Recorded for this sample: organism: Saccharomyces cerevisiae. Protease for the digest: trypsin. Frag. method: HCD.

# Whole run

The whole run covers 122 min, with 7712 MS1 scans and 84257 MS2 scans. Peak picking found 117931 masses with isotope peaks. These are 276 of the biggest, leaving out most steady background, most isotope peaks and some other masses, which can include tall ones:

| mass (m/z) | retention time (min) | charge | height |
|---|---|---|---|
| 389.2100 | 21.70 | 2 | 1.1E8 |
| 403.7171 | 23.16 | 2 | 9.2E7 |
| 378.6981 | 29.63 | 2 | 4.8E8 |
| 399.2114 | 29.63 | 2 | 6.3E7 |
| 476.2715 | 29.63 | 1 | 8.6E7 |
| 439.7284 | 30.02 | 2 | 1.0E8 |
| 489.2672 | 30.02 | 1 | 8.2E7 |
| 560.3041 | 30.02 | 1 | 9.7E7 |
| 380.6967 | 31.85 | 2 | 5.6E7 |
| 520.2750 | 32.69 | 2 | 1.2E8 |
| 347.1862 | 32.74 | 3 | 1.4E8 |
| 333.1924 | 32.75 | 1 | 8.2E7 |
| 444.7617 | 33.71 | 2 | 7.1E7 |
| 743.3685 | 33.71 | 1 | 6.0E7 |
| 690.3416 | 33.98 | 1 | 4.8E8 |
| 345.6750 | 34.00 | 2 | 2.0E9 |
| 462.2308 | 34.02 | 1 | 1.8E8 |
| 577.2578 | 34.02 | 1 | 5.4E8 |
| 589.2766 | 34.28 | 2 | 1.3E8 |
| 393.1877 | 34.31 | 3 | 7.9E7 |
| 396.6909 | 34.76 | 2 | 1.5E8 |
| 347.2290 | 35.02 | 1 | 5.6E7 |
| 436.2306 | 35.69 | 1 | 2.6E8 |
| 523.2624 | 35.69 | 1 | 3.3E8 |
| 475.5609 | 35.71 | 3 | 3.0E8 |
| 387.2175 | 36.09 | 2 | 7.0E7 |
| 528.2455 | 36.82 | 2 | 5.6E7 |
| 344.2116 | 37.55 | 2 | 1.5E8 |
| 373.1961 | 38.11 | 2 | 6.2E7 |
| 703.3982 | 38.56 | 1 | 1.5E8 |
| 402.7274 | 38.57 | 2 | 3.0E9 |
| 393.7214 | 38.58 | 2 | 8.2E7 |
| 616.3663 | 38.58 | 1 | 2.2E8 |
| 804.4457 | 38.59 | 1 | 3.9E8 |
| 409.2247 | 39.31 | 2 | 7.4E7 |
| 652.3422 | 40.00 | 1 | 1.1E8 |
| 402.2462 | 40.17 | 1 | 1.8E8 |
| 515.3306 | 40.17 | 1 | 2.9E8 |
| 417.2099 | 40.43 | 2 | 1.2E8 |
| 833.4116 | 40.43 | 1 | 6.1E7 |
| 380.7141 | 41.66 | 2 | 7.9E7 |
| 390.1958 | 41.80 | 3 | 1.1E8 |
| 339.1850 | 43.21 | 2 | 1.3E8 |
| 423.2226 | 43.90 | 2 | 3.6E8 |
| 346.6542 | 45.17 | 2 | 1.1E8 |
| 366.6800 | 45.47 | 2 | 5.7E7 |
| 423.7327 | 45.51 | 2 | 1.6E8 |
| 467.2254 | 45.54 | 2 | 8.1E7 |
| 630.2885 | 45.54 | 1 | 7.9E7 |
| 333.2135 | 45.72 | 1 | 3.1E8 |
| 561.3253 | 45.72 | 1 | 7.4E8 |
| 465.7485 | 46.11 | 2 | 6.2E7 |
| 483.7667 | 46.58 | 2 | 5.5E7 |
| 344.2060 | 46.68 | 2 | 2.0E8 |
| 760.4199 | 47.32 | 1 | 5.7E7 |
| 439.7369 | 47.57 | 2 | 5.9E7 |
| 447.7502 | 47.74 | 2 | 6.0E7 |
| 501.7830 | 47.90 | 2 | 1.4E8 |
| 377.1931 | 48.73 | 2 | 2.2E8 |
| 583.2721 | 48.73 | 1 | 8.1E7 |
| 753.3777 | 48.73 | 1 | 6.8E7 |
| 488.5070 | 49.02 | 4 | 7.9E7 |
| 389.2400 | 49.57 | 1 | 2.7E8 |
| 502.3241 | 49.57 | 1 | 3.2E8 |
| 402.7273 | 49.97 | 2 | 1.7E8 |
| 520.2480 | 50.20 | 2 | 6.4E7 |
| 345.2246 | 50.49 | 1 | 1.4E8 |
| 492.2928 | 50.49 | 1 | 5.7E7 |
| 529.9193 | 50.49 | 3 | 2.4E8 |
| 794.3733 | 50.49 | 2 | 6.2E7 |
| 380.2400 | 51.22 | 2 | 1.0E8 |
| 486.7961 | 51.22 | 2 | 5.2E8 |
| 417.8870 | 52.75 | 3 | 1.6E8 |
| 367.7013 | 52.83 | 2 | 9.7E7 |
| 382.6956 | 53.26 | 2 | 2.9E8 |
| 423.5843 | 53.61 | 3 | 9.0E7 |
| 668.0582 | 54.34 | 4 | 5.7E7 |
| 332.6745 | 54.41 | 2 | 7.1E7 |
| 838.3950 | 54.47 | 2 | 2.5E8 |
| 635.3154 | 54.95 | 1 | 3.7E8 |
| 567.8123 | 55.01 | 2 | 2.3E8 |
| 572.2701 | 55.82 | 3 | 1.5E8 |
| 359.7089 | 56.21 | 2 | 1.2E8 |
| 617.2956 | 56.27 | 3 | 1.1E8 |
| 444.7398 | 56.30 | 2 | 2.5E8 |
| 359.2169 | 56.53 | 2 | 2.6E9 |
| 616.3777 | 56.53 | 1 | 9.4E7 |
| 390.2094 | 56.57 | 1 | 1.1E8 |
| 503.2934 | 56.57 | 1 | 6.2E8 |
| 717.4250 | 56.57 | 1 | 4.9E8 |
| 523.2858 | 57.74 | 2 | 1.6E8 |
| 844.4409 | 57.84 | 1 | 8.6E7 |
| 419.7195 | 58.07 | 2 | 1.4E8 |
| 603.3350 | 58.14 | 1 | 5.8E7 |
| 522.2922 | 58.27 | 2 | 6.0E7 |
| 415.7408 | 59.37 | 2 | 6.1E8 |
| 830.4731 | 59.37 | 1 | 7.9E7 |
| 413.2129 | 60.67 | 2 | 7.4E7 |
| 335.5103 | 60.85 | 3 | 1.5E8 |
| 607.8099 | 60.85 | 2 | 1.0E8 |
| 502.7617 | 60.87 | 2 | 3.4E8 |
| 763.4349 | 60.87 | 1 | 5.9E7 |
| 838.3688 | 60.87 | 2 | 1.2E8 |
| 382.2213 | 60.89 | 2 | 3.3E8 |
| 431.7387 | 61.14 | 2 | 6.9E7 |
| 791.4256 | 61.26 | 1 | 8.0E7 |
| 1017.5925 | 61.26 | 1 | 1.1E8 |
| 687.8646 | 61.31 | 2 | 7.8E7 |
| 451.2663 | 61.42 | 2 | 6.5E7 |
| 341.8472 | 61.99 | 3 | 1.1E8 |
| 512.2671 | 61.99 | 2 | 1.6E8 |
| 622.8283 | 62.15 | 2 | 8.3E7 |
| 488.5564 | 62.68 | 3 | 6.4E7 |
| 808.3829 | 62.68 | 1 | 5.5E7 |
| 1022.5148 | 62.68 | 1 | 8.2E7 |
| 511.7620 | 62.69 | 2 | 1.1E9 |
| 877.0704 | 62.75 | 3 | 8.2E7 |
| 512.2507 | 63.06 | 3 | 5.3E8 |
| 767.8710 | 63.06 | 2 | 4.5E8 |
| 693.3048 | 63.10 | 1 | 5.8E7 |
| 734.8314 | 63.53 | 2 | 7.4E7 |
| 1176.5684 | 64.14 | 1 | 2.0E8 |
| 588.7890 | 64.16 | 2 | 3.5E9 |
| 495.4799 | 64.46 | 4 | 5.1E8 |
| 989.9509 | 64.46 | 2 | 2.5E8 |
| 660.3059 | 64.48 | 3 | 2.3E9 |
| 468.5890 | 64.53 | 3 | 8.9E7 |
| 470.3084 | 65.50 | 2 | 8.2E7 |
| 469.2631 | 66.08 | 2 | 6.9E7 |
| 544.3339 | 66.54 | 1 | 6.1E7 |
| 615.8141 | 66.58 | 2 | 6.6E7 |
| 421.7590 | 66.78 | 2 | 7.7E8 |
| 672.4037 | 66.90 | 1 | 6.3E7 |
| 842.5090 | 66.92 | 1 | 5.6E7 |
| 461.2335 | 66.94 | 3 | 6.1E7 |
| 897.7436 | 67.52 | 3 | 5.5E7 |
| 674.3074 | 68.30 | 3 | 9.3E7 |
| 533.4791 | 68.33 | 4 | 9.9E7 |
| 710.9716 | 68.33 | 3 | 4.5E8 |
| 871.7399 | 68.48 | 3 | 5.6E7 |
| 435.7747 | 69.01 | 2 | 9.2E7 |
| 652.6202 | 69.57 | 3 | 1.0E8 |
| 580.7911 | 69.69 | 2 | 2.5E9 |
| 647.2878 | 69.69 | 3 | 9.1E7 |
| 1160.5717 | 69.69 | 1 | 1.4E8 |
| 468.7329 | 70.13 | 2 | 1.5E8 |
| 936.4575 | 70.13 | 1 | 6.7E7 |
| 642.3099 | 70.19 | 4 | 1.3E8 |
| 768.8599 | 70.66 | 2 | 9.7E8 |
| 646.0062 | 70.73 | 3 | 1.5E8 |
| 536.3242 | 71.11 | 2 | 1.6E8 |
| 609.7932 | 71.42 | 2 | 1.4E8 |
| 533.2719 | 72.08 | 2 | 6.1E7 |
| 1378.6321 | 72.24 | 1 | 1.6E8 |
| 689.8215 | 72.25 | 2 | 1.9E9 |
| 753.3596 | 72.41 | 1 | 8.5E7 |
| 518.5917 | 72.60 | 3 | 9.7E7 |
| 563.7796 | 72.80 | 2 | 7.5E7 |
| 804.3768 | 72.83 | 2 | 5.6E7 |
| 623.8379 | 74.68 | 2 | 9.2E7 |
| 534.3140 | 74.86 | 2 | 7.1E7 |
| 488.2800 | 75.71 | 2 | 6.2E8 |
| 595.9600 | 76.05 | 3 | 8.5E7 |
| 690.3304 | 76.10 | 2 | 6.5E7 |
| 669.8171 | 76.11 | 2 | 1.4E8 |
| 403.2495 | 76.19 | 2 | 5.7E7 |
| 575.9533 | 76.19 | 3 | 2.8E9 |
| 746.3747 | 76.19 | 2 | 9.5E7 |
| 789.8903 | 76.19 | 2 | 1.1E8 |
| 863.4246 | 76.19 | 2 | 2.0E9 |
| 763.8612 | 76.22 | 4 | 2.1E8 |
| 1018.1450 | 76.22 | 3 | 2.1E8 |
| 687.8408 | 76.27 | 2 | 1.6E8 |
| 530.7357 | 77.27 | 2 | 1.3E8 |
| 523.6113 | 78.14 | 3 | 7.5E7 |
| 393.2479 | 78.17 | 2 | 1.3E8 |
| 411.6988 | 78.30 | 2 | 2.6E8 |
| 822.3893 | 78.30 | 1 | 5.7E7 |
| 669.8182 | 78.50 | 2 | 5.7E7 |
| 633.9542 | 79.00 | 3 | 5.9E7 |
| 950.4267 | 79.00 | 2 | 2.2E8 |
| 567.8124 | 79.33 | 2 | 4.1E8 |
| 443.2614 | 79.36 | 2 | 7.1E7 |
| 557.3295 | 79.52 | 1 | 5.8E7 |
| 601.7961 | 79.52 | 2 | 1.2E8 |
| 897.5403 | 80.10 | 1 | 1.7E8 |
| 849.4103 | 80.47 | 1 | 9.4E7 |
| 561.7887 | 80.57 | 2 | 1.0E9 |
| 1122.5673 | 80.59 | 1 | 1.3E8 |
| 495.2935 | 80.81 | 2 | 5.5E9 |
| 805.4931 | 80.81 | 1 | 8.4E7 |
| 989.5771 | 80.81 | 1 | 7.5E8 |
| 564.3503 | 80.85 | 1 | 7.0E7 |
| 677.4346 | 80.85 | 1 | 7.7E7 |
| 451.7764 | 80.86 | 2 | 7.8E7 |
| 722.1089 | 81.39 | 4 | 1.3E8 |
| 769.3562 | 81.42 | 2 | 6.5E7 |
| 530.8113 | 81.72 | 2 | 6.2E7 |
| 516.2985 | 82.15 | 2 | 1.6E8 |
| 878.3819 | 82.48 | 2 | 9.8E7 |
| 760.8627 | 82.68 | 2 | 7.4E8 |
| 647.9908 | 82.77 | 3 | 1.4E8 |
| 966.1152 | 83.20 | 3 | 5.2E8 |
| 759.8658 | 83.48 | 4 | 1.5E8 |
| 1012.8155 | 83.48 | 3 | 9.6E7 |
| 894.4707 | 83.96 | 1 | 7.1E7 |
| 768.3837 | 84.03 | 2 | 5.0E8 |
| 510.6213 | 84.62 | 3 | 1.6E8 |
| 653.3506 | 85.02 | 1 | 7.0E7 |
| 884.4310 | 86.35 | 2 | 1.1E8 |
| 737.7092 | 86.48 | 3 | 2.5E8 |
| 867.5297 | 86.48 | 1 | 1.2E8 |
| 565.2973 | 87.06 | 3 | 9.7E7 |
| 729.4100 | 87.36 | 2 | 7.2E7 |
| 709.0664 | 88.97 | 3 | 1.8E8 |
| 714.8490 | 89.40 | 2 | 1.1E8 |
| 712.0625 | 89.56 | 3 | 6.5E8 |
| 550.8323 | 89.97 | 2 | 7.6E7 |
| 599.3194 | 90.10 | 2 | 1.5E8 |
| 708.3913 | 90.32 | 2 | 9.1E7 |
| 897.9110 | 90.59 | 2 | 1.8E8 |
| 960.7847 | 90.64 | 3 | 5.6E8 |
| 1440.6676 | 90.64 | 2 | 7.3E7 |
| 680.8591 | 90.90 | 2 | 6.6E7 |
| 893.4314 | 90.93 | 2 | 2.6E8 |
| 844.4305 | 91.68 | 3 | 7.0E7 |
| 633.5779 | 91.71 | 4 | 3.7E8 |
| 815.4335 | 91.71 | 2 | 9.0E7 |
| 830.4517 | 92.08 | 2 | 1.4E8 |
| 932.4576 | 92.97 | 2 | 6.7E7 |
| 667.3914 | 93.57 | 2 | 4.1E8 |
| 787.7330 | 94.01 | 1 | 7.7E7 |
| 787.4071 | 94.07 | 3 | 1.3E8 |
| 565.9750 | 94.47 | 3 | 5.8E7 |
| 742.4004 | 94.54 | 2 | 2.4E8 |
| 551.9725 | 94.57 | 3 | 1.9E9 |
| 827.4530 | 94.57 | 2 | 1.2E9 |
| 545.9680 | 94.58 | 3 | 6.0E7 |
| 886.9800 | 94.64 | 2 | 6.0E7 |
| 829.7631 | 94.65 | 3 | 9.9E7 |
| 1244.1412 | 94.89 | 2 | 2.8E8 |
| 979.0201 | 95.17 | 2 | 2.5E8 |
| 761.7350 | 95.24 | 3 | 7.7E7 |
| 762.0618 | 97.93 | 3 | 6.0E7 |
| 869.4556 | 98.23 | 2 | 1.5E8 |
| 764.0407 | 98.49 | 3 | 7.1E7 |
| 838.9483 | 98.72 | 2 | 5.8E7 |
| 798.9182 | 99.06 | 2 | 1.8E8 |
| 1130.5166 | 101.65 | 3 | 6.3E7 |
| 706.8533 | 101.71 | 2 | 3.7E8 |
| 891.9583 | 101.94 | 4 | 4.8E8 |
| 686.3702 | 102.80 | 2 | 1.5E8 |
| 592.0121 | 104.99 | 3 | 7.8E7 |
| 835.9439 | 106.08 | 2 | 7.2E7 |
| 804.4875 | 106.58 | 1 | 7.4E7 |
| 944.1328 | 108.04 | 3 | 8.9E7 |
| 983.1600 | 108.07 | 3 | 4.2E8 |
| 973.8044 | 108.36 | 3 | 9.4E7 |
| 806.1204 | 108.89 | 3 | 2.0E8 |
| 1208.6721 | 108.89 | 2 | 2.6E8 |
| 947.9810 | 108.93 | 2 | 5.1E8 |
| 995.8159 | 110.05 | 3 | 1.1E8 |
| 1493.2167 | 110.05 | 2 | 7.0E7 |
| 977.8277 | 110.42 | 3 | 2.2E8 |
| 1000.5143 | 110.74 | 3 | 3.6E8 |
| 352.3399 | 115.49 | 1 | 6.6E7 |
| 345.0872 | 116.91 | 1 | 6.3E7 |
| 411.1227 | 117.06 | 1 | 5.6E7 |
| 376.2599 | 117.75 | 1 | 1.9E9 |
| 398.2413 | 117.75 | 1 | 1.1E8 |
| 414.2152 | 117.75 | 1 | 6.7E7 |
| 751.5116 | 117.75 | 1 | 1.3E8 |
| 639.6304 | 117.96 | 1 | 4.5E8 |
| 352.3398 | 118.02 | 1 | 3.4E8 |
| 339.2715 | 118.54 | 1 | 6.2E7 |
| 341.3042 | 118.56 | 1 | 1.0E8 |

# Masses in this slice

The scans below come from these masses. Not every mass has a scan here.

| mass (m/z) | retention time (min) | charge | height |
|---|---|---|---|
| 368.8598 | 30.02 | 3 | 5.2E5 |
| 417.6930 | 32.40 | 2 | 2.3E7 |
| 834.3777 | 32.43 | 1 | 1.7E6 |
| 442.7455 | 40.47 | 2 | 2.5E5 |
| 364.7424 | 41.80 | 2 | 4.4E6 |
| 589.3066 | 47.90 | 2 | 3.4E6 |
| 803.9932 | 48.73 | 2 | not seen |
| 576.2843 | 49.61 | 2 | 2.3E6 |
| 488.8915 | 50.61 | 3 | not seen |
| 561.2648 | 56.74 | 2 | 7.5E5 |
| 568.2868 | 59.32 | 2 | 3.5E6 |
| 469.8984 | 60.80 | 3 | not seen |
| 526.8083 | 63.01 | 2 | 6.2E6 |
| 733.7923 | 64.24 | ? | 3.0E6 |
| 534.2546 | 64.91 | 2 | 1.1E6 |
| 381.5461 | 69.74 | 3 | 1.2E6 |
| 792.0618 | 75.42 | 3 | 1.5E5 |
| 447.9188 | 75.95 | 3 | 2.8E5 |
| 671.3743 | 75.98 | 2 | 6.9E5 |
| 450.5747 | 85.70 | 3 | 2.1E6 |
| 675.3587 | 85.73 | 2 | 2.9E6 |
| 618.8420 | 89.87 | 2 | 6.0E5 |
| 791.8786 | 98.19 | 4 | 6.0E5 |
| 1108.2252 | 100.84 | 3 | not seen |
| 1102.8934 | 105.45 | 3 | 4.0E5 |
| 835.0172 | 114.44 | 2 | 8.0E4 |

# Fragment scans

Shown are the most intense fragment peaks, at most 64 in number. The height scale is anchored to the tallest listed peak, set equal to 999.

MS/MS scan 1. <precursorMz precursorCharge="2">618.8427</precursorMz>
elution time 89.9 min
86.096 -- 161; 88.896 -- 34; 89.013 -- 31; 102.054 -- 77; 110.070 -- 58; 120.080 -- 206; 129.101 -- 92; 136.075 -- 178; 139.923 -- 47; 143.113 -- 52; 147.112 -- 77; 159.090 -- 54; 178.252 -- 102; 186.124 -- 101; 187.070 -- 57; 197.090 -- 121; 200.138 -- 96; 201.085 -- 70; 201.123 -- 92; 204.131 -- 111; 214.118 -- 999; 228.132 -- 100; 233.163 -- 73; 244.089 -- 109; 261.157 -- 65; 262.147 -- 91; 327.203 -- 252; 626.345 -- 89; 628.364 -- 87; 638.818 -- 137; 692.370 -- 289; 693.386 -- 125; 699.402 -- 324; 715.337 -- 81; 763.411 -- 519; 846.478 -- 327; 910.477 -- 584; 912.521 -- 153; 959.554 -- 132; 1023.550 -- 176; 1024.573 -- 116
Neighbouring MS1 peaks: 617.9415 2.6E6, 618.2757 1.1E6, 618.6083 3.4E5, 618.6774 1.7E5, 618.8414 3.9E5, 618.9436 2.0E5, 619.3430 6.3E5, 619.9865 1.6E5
Putative peptide: VNIFAGM(+15.99)IISR
Est. probability: 0.99
Identified fragments:
ion	m/z
y2	262.15
y6	692.37
y7	763.41
y8	910.48
y9	1023.55
b2	214.12
b3	327.20
y8-CH4SO	846.48
b2-NH3	197.09
a2	186.12
internal NI-CO	200.14
internal IS	201.12
internal NI	228.13
internal IF-CO	233.16
internal IF	261.16
L/I immonium	86.10
F immonium	120.08

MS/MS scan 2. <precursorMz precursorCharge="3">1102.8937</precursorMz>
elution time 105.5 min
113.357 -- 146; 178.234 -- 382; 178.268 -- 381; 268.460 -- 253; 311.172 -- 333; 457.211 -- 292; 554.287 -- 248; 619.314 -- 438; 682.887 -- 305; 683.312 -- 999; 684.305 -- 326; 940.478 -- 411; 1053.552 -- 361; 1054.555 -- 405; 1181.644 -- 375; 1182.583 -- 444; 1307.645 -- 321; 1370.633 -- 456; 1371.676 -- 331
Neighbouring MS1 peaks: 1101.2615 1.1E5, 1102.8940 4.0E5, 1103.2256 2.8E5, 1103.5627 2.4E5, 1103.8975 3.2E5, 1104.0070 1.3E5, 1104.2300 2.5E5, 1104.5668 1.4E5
Putative peptide: LPATEMSPLIQLSVGSQAISTGSGALNPEYM(+15.99)K
Est. probability: 0.60
Identified fragments:
ion	m/z
y3	457.21
y5	683.31
y13	1370.63
b9	940.48
b10	1053.55
b11	1181.64
y5-CH4SO	619.31
b10 13C	1054.56

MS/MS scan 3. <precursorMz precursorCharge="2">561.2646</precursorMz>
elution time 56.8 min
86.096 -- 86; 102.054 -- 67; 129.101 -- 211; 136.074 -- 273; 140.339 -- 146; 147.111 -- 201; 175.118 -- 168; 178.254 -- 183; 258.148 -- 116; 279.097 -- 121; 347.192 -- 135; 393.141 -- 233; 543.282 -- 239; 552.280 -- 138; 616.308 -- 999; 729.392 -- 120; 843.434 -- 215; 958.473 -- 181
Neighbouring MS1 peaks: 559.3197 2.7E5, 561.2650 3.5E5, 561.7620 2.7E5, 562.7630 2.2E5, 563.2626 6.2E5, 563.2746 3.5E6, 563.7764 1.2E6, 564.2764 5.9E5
Putative peptide: YDNLPNTER
Est. probability: 0.99
Identified fragments:
ion	m/z
y1	175.12
y5	616.31
y6	729.39
y7	843.43
y8	958.47
b2	279.10
b3	393.14
L/I immonium	86.10
E immonium	102.05
Y immonium	136.07

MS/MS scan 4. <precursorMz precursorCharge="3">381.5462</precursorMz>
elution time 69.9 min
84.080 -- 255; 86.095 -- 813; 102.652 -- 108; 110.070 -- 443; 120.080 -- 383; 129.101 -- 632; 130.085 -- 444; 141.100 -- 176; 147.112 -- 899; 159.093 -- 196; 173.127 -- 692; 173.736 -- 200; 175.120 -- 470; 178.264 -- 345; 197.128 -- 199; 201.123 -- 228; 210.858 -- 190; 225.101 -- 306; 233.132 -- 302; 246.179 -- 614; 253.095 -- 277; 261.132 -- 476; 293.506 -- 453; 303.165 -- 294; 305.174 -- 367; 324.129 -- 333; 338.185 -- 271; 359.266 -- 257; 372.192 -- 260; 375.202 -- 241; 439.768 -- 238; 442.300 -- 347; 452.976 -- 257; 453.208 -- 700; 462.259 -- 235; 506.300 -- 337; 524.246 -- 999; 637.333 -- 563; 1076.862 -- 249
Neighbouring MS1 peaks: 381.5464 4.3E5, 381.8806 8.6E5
Putative peptide: SLHDAIM(+15.99)IVK
Est. probability: 0.99
Identified fragments:
ion	m/z
y1	147.11
y2	246.18
y3	359.27
y4	506.30
b2	201.12
b3	338.19
b4	453.21
b5	524.25
b6	637.33
y1-H2O	129.10
y1-NH3	130.09
y4-CH4SO	442.30
a2	173.13
internal HD	253.10
internal HDA	324.13
K-NH3 immonium	84.08
L/I immonium	86.10
H immonium	110.07

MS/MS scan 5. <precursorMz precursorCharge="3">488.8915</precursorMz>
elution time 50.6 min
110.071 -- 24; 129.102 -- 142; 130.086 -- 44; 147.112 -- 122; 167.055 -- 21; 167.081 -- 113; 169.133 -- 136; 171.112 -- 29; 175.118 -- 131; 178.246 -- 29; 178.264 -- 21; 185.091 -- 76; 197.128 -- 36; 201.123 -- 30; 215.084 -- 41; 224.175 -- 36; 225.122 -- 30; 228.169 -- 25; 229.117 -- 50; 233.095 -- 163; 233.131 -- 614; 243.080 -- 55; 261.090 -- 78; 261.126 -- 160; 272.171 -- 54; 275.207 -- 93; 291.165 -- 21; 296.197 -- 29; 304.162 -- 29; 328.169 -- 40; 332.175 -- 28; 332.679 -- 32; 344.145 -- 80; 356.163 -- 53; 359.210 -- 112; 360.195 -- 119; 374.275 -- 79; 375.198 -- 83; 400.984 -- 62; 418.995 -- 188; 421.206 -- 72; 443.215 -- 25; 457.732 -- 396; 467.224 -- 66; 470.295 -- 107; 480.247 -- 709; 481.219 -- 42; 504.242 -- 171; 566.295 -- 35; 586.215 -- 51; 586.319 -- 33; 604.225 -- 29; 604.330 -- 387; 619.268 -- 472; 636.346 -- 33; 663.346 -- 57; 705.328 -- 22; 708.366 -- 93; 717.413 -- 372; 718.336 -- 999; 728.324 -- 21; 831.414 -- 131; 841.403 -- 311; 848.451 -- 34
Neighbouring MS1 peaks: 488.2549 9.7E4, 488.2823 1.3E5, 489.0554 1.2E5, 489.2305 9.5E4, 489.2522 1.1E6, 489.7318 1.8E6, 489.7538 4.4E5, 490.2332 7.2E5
Putative peptide: EKDAENDPVYER
Est. probability: 0.90
Identified fragments:
ion	m/z
y1	175.12
y2	304.16
y3	467.22
y4	566.30
y5	663.35
y5++	332.18
b6++	344.15
Probably mixed in: M(+15.99)IVDEAER (2+, m/z 489.73): b2 261.13, b3 360.20, y3 375.20, y4 504.24, y5 619.27, y6 718.34, y7 831.41

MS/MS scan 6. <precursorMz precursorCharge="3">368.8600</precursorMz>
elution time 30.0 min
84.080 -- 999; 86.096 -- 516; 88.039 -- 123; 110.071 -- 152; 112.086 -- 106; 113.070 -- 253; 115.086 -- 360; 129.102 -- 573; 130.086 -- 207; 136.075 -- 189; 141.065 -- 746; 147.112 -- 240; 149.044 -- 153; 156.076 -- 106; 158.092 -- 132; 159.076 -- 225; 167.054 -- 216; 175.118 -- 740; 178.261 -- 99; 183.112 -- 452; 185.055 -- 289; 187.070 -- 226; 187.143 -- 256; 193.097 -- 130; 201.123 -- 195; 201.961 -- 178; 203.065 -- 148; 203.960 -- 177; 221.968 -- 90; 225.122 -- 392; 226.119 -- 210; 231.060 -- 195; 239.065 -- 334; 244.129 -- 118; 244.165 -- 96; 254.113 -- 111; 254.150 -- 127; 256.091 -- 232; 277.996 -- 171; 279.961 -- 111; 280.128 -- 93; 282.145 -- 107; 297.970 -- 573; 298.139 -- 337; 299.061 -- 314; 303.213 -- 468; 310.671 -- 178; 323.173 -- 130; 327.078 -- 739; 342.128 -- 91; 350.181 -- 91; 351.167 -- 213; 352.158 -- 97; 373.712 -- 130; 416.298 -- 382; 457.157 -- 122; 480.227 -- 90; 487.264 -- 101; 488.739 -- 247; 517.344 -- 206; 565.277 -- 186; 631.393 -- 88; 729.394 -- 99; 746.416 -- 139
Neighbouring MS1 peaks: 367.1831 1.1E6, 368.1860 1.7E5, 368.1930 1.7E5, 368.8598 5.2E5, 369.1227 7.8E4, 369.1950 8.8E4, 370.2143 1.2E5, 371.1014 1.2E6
Putative peptide: KDDDNTLKR
Est. probability: 0.99
Identified fragments:
ion	m/z
y1	175.12
y2	303.21
y3	416.30
y4	517.34
y5	631.39
y6	746.42
y6++	373.71
y8++	488.74
b2	244.13
y1-NH3	158.09
y6-NH3	729.39
y8-NH3++	480.23
b2-H2O	226.12
b3-NH3	342.13
b4-NH3	457.16
K-NH3 immonium	84.08
L/I immonium	86.10
D immonium	88.04
R-NH3 immonium	112.09

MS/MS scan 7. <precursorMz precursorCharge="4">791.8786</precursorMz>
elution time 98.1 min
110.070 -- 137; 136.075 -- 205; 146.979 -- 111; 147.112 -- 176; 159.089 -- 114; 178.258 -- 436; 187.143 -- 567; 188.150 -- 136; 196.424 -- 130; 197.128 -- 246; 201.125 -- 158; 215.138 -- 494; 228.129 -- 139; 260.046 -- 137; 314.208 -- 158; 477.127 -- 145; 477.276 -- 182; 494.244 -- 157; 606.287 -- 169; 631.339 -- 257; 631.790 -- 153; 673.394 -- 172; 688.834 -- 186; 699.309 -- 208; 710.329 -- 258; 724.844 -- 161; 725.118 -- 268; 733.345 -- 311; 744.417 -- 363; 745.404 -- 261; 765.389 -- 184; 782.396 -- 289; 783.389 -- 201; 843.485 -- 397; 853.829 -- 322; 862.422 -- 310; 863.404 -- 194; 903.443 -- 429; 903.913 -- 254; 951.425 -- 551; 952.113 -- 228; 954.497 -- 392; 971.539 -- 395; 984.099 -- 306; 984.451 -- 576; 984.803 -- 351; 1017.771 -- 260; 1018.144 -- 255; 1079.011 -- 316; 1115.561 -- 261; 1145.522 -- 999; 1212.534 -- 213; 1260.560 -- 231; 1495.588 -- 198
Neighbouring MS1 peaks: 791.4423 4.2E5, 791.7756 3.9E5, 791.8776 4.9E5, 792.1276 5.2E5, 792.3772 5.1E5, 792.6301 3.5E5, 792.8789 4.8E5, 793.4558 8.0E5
Putative peptide: ITVDEALEHPYLSIWHDPADEPVC[+71.0371]SEK
Est. probability: 0.90
Identified fragments:
ion	m/z
y1	147.11
y6	733.35
y10	1145.52
y11	1260.56
y12++	699.31
y18++	1079.01
b2	215.14
b3	314.21
b2-H2O	197.13
b14-H2O++	782.40
a2	187.14
internal YLSI	477.28
H immonium	110.07
Y immonium	136.08
W immonium	159.09

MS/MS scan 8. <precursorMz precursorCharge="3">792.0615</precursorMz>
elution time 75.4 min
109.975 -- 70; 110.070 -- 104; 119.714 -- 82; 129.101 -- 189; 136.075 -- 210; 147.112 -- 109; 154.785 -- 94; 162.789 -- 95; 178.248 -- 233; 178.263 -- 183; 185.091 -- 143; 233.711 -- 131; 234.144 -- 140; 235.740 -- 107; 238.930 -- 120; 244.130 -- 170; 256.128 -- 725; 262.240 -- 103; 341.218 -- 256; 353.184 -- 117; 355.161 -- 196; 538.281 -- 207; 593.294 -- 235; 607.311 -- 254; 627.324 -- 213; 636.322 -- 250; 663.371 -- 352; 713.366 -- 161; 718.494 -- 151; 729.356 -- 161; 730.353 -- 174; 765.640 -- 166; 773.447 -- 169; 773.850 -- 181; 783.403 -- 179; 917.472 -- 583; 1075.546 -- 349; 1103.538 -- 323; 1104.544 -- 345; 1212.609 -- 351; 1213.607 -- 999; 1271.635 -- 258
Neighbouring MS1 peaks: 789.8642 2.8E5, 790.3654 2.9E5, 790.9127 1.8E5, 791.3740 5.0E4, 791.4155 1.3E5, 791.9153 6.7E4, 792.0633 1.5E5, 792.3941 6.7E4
Putative peptide: KREFEEGGGLPEQPLNPDFSK
Est. probability: 0.90
Identified fragments:
ion	m/z
y1	147.11
y2	234.14
y5	593.29
y8	917.47
y11	1271.64
y11++	636.32
b10	1103.54
b13++	729.36
y1-H2O	129.10
y11-H2O++	627.32
internal PEQ	355.16
b10 13C	1104.54

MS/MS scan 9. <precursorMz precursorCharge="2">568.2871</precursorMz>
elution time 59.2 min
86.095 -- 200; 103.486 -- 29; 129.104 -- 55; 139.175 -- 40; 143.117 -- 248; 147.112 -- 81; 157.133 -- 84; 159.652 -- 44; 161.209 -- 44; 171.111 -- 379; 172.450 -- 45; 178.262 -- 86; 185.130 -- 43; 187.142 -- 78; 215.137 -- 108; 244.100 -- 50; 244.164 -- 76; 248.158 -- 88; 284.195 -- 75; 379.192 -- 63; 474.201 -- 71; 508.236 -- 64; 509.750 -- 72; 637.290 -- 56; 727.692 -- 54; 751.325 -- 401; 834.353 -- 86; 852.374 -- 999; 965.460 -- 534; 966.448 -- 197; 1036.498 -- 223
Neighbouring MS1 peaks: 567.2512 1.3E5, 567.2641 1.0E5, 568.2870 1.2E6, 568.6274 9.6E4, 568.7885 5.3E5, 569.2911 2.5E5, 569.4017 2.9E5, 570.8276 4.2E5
Putative peptide: VAITNEEMTK
Est. probability: 0.99
Identified fragments:
ion	m/z
y1	147.11
y2	248.16
y3	379.19
y4	508.24
y5	637.29
y6	751.33
y7	852.37
y8	965.46
y9	1036.50
b2	171.11
b3	284.20
y7-H2O	834.35
y9-H2O++	509.75
a2	143.12
internal IT-CO	187.14
internal IT	215.14
L/I immonium	86.10

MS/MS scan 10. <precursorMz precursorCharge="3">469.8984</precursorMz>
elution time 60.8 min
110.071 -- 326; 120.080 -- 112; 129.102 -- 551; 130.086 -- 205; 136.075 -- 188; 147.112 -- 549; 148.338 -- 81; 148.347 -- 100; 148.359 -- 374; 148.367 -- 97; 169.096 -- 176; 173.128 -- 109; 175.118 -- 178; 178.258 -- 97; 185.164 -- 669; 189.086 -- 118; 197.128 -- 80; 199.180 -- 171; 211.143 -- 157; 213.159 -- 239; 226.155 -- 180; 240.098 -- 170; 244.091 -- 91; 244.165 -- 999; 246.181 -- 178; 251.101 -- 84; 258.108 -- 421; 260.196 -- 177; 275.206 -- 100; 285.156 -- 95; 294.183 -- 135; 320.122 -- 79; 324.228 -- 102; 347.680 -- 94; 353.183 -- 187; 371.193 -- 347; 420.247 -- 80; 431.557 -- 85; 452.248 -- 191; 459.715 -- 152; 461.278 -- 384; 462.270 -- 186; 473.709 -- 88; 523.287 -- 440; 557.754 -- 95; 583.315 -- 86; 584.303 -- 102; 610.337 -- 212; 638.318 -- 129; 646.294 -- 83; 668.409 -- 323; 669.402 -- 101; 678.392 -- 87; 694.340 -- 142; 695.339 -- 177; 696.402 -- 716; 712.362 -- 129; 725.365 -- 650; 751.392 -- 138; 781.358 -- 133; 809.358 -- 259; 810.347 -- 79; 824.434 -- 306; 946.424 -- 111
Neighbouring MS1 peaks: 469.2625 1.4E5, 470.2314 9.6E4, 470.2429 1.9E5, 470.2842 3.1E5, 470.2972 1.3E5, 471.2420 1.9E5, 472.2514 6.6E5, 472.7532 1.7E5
Putative peptide: DYRPGGYHPAFK
Est. probability: 0.90
Identified fragments:
ion	m/z
y1	147.11
y2	294.18
y4	462.27
y11+++	431.56
b6	646.29
b7	809.36
b8	946.42
b8++	473.71
b10++	557.75
y1-H2O	129.10
y1-NH3	130.09
y11-NH3++	638.32
a2	251.10
a7	781.36
H immonium	110.07
F immonium	120.08
Y immonium	136.08

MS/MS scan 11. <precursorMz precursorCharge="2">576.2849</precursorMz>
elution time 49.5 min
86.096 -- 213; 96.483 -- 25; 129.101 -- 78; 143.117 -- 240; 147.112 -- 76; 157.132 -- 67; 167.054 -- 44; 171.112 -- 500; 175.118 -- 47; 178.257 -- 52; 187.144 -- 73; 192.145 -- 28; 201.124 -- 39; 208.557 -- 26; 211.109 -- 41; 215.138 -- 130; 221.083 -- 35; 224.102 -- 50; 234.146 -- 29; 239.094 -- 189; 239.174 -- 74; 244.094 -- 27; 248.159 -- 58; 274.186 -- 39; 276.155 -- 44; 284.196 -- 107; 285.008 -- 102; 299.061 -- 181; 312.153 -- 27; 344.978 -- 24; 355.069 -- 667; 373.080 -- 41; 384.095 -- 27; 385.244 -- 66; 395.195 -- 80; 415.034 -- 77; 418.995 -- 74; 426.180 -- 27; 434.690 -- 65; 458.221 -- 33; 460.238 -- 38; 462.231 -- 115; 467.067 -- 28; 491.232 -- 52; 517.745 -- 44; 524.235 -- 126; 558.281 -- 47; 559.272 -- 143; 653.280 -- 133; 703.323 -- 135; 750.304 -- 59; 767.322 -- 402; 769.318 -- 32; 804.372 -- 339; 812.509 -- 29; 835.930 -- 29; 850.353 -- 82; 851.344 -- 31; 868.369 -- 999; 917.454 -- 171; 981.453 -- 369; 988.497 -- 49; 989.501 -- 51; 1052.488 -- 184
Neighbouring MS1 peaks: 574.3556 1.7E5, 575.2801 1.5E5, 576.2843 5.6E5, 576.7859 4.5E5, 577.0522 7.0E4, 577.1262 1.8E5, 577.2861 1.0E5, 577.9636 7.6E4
Relative to scan 9, this peptide measures about 16.00 Da heavier. Recurring here: that scan's b2, b3, y1 and y2. Shifted by that mass: scan 9's y3 to 395.20, y4 to 524.24, y5 to 653.28, y6 to 767.32, y7 to 868.37.
Putative peptide: VAITNEEM(+15.99)TK
Est. probability: 0.99
Identified fragments:
ion	m/z
y1	147.11
y2	248.16
y3	395.20
y4	524.24
y5	653.28
y6	767.32
y7	868.37
y7++	434.69
y8	981.45
y8++	491.23
y9	1052.49
b2	171.11
b3	284.20
b4	385.24
y1-H2O	129.10
y4-CH4SO	460.24
y6-CH4SO	703.32
y7-CH4SO	804.37
y7-H2O	850.35
y7-NH3	851.34
y7-NH3++	426.18
y8-CH4SO	917.45
y9-CH4SO	988.50
y9-H2O++	517.75
a2	143.12
internal IT-CO	187.14
internal IT	215.14
internal NE	244.09
internal ITNE	458.22
L/I immonium	86.10
y9-CH4SO 13C	989.50

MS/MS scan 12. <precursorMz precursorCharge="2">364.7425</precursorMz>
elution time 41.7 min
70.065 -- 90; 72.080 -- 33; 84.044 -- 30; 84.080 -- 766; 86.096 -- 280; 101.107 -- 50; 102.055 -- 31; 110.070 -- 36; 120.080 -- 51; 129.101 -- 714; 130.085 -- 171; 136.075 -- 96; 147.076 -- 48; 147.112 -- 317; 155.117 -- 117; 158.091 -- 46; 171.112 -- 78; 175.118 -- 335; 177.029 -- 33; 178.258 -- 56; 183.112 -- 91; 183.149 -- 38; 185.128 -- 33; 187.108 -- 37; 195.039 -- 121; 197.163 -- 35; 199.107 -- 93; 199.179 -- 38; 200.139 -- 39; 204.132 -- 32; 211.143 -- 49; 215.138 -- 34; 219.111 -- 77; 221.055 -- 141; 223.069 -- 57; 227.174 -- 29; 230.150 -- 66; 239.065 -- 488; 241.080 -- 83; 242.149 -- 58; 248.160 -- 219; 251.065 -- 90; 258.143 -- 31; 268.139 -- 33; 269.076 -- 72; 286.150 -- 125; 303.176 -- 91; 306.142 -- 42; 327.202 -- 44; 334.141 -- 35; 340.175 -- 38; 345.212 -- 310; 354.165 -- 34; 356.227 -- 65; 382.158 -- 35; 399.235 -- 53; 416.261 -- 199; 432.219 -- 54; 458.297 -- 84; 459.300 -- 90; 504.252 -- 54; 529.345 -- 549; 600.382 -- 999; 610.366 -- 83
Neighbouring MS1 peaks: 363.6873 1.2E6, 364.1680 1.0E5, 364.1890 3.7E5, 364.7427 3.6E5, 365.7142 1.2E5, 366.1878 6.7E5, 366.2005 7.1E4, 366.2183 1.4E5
Putative peptide: KALGLAR
Est. probability: 0.65
Identified fragments:
ion	m/z
y1	175.12
y4	416.26
y5	529.35
y6	600.38
b2	200.14
y1-NH3	158.09
y4-NH3	399.24
b2-NH3	183.11
a1	101.11
precursor-NH3++	356.23
internal ALG	242.15
K-NH3 immonium	84.08
L/I immonium	86.10

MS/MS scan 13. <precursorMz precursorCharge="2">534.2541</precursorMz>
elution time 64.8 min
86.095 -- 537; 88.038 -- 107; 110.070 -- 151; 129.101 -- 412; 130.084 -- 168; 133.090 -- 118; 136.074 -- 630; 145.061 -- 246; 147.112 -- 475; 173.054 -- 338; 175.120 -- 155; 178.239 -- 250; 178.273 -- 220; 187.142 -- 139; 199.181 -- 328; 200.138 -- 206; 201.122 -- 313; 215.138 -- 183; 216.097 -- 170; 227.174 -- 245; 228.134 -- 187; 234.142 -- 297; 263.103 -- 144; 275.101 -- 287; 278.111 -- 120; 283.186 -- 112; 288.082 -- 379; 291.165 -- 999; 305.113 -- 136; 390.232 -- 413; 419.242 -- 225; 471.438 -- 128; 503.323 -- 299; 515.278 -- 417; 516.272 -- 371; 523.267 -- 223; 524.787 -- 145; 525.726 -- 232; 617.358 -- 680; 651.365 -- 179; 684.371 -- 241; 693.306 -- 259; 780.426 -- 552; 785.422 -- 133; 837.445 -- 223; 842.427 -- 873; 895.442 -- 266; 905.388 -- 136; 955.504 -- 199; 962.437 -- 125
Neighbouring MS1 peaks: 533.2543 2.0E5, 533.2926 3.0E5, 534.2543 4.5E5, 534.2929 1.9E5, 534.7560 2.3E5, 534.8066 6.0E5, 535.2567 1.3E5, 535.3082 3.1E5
Putative peptide: DGDYNLVGSK
Est. probability: 0.99
Identified fragments:
ion	m/z
y1	147.11
y2	234.14
y3	291.17
y4	390.23
y5	503.32
y6	617.36
y7	780.43
y8	895.44
b2	173.05
b3	288.08
y1-H2O	129.10
y1-NH3	130.08
a1	88.04
a2	145.06
internal NL-CO	200.14
internal NL	228.13
internal YN	278.11
L/I immonium	86.10
Y immonium	136.07

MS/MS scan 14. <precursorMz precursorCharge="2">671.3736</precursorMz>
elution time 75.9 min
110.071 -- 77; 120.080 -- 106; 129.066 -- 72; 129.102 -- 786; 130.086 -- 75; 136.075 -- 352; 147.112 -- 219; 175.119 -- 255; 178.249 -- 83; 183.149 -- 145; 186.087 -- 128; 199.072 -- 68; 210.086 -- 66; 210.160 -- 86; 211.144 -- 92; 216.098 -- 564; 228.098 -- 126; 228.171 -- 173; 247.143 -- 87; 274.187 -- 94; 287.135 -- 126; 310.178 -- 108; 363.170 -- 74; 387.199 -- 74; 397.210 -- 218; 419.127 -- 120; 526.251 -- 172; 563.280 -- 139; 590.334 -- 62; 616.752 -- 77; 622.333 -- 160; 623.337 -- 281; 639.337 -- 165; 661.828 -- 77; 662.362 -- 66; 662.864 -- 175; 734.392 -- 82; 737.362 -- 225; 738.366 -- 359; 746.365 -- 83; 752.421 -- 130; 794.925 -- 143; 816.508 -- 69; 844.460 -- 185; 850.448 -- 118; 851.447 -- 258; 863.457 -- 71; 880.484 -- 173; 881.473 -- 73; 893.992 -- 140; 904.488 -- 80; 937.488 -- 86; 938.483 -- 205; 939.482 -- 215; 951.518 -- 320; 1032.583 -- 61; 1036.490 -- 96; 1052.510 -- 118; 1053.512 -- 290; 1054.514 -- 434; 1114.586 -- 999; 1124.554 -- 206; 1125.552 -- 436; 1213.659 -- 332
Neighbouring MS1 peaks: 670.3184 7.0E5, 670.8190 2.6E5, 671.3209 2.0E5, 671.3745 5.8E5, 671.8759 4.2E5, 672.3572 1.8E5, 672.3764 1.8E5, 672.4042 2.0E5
Putative peptide: KVYAQLLESYK
Est. probability: 0.99
Identified fragments:
ion	m/z
y1	147.11
y2	310.18
y3	397.21
y4	526.25
y5	639.34
y6	752.42
y7	880.48
y8	951.52
y9	1114.59
y10	1213.66
b2	228.17
b5	590.33
b7	816.51
b9	1032.58
y1-H2O	129.10
y1-NH3	130.09
y7-NH3	863.46
b2-H2O	210.16
b2-NH3	211.14
precursor-H2O++	662.36
precursor-NH3++	662.86
internal YAQ	363.17
Y immonium	136.08

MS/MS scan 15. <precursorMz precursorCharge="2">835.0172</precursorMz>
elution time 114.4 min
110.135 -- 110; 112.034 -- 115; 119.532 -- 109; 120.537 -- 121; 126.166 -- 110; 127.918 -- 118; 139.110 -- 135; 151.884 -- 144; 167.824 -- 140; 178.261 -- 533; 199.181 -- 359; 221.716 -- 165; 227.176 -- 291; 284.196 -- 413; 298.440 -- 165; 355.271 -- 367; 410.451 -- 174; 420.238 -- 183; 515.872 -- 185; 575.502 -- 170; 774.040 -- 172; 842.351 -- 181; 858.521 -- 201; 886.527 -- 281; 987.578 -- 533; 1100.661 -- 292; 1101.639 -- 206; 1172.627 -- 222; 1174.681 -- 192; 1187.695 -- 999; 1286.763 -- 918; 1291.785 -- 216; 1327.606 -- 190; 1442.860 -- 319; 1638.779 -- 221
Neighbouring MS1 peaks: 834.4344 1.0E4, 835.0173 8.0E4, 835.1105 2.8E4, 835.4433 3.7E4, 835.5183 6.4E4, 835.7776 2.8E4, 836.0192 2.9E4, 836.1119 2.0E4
Putative peptide: LIGVVSLTDILSVLAR
Est. probability: 0.90
Identified fragments:
ion	m/z
y8	886.53
y9	987.58
y10	1100.66
y11	1187.70
y12	1286.76
y14	1442.86
b2	227.18
b3	284.20
a2	199.18

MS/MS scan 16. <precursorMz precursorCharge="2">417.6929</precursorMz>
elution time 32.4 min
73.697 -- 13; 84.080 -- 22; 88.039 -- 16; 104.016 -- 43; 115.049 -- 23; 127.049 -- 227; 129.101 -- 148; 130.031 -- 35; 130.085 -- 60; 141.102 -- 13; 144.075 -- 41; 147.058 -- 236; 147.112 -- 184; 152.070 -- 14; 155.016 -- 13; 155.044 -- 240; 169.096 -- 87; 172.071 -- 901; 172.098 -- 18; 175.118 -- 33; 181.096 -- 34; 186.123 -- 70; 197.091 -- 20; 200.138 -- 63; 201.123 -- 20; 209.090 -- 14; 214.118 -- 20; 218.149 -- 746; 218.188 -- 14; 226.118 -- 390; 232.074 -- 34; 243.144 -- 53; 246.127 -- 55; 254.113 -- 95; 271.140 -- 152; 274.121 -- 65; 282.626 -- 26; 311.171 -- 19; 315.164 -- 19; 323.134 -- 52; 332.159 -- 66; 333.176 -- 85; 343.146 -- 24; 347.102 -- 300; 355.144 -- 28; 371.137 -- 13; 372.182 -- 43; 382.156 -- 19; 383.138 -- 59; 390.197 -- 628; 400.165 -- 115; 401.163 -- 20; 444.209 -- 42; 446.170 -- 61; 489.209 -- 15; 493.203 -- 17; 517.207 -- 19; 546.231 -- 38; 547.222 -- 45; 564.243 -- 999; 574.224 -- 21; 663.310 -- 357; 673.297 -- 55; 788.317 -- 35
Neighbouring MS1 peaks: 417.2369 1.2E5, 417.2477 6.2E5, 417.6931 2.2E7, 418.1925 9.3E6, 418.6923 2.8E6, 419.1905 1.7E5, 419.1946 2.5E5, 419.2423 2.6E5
Putative peptide: GNVC[+71.0371]GDAK
Est. probability: 0.90
Identified fragments:
ion	m/z
y1	147.11
y2	218.15
y3	333.18
y4	390.20
y5	564.24
y5++	282.63
y6	663.31
y6++	332.16
b2	172.07
b3	271.14
y1-H2O	129.10
y1-NH3	130.09
y2-H2O	200.14
y2-NH3	201.12
y3-H2O	315.16
y5-H2O	546.23
y5-NH3	547.22
b2-NH3	155.04
b3-NH3	254.11
a2	144.08
a3	243.14
internal NV-CO	186.12
internal NV	214.12
internal C[+71.0371]G	232.07
internal VC[+71.0371]-CO	246.13
internal VC[+71.0371]	274.12
internal C[+71.0371]GD	347.10
internal VC[+71.0371]GD	446.17
K-NH3 immonium	84.08
D immonium	88.04

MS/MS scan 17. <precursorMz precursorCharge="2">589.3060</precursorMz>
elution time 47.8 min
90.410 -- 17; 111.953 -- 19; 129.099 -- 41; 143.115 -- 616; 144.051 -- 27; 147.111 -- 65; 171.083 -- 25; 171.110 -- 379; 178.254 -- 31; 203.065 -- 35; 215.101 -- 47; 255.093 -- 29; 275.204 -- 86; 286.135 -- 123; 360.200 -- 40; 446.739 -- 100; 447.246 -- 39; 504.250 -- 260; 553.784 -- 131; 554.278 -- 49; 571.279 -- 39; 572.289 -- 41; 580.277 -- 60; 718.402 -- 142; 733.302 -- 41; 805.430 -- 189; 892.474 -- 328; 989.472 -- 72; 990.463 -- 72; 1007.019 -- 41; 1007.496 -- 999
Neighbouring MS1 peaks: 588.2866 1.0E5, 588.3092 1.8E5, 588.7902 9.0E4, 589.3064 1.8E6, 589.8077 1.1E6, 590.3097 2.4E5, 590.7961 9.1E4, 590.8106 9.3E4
Putative peptide: AVDSSESNLKK
Est. probability: 0.99
Identified fragments:
ion	m/z
y1	147.11
y2	275.20
y6	718.40
y7	805.43
y8	892.47
y8++	446.74
y9	1007.50
y9++	504.25
y10++	553.78
b2	171.11
b3	286.14
y1-H2O	129.10
y9-H2O	989.47
y9-NH3	990.46
a2	143.12
internal DS	203.07
internal VD	215.10

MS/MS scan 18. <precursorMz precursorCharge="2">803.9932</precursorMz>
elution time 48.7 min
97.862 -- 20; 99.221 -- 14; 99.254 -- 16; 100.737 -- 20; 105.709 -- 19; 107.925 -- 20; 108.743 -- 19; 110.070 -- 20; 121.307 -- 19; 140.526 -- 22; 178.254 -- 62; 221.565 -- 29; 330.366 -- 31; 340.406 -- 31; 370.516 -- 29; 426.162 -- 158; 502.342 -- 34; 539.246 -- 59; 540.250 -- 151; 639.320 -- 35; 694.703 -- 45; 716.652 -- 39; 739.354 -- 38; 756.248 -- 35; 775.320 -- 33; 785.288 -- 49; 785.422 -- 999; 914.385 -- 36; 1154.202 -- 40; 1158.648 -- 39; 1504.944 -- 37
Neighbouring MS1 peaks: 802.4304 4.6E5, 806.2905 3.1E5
Putative peptide: no peptide assigned

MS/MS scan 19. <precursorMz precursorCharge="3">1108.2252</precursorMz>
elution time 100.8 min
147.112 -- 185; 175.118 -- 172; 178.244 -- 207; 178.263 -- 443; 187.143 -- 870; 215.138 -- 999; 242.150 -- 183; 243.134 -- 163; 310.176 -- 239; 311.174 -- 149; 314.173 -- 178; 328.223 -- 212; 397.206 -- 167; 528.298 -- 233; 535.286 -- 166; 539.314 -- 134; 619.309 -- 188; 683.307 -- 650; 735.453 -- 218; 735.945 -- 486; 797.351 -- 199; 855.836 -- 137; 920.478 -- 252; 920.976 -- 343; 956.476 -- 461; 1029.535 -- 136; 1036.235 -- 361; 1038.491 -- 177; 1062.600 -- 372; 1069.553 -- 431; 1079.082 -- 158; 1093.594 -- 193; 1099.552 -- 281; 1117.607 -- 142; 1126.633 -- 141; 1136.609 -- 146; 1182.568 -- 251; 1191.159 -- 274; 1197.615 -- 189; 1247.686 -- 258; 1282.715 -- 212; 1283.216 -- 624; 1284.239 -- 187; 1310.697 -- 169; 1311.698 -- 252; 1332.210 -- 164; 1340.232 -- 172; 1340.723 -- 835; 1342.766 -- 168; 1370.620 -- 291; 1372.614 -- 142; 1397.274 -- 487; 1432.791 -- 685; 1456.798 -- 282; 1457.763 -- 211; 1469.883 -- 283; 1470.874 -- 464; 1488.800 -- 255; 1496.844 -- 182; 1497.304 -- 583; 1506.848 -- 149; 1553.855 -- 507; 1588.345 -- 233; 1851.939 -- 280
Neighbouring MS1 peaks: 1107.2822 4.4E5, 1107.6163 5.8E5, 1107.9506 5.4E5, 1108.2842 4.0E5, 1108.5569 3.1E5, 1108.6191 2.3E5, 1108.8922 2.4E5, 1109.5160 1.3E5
Putative peptide: LPATEM(+15.99)SPLIQLSVGSQAISTGSGALNPEYM(+15.99)K
Est. probability: 0.90
Identified fragments:
ion	m/z
y1	147.11
y5	683.31
y6	797.35
y9	1038.49
y13	1370.62
b9	956.48
b10	1069.55
b11	1197.62
b12	1310.70
y5-CH4SO	619.31
b12 13C	1311.70

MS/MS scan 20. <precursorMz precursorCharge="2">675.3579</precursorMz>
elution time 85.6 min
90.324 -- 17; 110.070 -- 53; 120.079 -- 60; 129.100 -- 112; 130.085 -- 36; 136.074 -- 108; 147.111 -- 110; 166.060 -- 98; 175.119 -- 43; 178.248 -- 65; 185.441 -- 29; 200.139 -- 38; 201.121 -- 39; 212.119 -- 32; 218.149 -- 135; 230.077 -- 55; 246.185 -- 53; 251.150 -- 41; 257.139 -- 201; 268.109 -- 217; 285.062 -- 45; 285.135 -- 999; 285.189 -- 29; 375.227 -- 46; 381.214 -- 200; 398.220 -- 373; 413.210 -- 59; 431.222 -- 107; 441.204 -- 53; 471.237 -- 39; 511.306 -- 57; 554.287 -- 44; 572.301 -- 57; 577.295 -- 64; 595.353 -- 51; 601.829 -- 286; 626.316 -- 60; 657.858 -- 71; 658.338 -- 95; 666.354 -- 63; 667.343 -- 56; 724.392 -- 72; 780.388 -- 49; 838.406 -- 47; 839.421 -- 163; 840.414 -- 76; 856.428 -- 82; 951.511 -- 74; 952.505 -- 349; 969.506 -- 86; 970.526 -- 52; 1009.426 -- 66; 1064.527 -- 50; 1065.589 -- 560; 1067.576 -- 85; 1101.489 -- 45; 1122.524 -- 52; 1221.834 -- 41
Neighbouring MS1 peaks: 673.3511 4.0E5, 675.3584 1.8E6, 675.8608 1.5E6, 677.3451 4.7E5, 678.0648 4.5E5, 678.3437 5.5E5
Putative peptide: FHLLDETIYAK
Est. probability: 0.99
Identified fragments:
ion	m/z
y1	147.11
y2	218.15
y3	381.21
y5	595.35
y6	724.39
y7	839.42
y8	952.51
y9	1065.59
y10++	601.83
b2	285.14
b3	398.22
b4	511.31
b7	856.43
b8	969.51
y1-NH3	130.09
y2-H2O	200.14
y2-NH3	201.12
b7-H2O	838.41
b8-H2O	951.51
a2	257.14
precursor-H2O++	666.35
internal HL	251.15
H immonium	110.07
F immonium	120.08
Y immonium	136.07

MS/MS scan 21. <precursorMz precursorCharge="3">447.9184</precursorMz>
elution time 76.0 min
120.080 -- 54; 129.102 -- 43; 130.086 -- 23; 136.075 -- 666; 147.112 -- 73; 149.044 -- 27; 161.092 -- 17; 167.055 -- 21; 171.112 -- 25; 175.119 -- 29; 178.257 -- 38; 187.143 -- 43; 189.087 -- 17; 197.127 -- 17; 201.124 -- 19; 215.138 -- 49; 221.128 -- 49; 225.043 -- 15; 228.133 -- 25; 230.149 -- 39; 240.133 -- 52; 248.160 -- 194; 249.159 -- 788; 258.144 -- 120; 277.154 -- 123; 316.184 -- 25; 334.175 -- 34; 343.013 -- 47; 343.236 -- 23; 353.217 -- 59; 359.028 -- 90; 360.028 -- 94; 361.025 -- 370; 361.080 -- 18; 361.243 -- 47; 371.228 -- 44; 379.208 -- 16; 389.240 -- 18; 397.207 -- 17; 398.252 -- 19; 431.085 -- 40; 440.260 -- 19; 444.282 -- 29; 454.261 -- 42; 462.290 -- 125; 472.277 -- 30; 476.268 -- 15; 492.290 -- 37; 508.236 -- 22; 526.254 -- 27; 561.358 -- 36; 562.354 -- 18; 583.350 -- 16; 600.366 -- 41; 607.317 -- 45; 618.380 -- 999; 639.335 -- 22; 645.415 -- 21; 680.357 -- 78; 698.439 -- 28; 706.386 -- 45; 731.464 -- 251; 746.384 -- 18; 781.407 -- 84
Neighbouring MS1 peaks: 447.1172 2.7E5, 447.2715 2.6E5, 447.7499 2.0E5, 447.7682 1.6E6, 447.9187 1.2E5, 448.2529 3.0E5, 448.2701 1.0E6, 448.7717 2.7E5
Same neutral mass as scan 14, in a different charge state and at about the same time. Shared peaks include that scan's y1, y3, y4 and y5.
Putative peptide: KVYAQLLESYK
Est. probability: 0.98
Identified fragments:
ion	m/z
y1	147.11
y3	397.21
y4	526.25
y5	639.34
y8++	476.27
y10++	607.32
y1-H2O	129.10
y1-NH3	130.09
y4-H2O	508.24
Y immonium	136.08

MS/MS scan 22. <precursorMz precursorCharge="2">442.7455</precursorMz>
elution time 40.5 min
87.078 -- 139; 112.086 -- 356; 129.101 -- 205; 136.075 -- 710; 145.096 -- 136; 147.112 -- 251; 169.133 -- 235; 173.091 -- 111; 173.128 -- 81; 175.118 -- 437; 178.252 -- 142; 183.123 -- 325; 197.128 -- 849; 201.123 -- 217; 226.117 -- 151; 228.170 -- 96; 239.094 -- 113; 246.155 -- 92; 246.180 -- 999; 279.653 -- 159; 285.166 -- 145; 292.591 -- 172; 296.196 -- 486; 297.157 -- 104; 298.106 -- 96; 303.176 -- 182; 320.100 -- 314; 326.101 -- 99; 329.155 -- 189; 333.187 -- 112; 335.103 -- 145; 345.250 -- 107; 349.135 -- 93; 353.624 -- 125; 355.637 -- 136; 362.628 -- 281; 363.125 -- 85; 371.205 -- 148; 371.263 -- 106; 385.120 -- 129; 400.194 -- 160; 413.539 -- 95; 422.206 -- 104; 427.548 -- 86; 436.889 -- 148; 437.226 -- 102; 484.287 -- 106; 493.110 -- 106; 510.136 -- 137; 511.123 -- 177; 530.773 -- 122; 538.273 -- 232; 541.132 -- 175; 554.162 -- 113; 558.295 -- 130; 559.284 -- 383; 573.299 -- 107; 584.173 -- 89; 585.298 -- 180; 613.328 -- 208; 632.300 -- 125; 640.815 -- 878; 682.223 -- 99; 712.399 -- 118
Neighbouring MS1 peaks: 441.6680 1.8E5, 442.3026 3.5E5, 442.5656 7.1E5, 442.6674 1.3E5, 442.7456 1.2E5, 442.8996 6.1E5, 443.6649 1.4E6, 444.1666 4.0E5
Putative peptide: ATVELHSK
Est. probability: 0.90
Identified fragments:
ion	m/z
y1	147.11
y3	371.21
y4	484.29
y5	613.33
y6	712.40
b2	173.09
y1-H2O	129.10
a2	145.10

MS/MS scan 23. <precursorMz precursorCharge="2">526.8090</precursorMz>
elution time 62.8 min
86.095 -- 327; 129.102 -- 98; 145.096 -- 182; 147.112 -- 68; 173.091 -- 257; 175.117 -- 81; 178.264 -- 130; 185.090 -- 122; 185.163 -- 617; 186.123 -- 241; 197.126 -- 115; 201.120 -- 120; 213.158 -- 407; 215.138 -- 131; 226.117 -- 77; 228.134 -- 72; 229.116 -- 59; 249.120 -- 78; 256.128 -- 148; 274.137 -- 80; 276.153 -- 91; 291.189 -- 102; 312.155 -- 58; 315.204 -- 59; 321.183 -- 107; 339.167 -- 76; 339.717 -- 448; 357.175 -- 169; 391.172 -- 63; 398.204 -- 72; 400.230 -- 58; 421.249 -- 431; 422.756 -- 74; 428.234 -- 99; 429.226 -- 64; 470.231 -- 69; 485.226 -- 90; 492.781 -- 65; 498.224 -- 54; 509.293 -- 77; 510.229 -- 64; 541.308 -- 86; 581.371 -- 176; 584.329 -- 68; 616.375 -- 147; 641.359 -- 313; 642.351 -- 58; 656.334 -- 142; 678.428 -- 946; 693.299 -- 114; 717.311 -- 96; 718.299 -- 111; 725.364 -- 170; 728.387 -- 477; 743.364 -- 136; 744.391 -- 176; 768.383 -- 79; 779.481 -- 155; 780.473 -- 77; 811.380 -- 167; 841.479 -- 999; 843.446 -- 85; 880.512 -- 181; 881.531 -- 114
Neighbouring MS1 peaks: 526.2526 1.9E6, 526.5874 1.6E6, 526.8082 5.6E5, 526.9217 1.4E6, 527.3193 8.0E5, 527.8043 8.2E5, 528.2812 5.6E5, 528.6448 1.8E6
Putative peptide: TATTPPPVLR
Est. probability: 0.99
Identified fragments:
ion	m/z
y1	175.12
y5	581.37
y5++	291.19
y6	678.43
y6++	339.72
y7	779.48
y8	880.51
b2	173.09
b3	274.14
b3-H2O	256.13
b4-H2O	357.18
a2	145.10
L/I immonium	86.10

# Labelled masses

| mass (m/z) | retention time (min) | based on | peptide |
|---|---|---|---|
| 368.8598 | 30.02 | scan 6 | KDDDNTLKR |
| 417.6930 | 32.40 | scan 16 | GNVC[+71.0371]GDAK |
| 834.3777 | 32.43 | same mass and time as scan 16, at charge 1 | GNVC[+71.0371]GDAK |
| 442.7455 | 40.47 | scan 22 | ATVELHSK |
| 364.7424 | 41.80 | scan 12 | KALGLAR (uncertain) |
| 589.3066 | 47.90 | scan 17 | AVDSSESNLKK |
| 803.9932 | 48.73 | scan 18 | unknown |
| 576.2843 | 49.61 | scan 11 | VAITNEEM(+15.99)TK |
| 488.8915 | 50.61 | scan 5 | EKDAENDPVYER |
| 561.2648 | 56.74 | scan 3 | YDNLPNTER |
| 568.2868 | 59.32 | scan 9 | VAITNEEMTK |
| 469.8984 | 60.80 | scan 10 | DYRPGGYHPAFK |
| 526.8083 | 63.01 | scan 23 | TATTPPPVLR |
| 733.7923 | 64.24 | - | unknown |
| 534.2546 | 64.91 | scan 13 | DGDYNLVGSK |
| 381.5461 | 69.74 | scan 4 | SLHDAIM(+15.99)IVK |
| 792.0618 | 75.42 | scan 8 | KREFEEGGGLPEQPLNPDFSK |
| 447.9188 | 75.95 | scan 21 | KVYAQLLESYK |
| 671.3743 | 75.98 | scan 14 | KVYAQLLESYK |
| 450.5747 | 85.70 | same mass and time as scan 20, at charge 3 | FHLLDETIYAK |
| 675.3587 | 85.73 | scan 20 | FHLLDETIYAK |
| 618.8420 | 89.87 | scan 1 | VNIFAGM(+15.99)IISR |
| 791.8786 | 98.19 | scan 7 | ITVDEALEHPYLSIWHDPADEPVC[+71.0371]SEK |
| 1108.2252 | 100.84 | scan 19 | LPATEM(+15.99)SPLIQLSVGSQAISTGSGALNPEYM(+15.99)K |
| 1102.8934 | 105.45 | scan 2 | LPATEMSPLIQLSVGSQAISTGSGALNPEYM(+15.99)K (uncertain) |
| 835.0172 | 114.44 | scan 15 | LIGVVSLTDILSVLAR |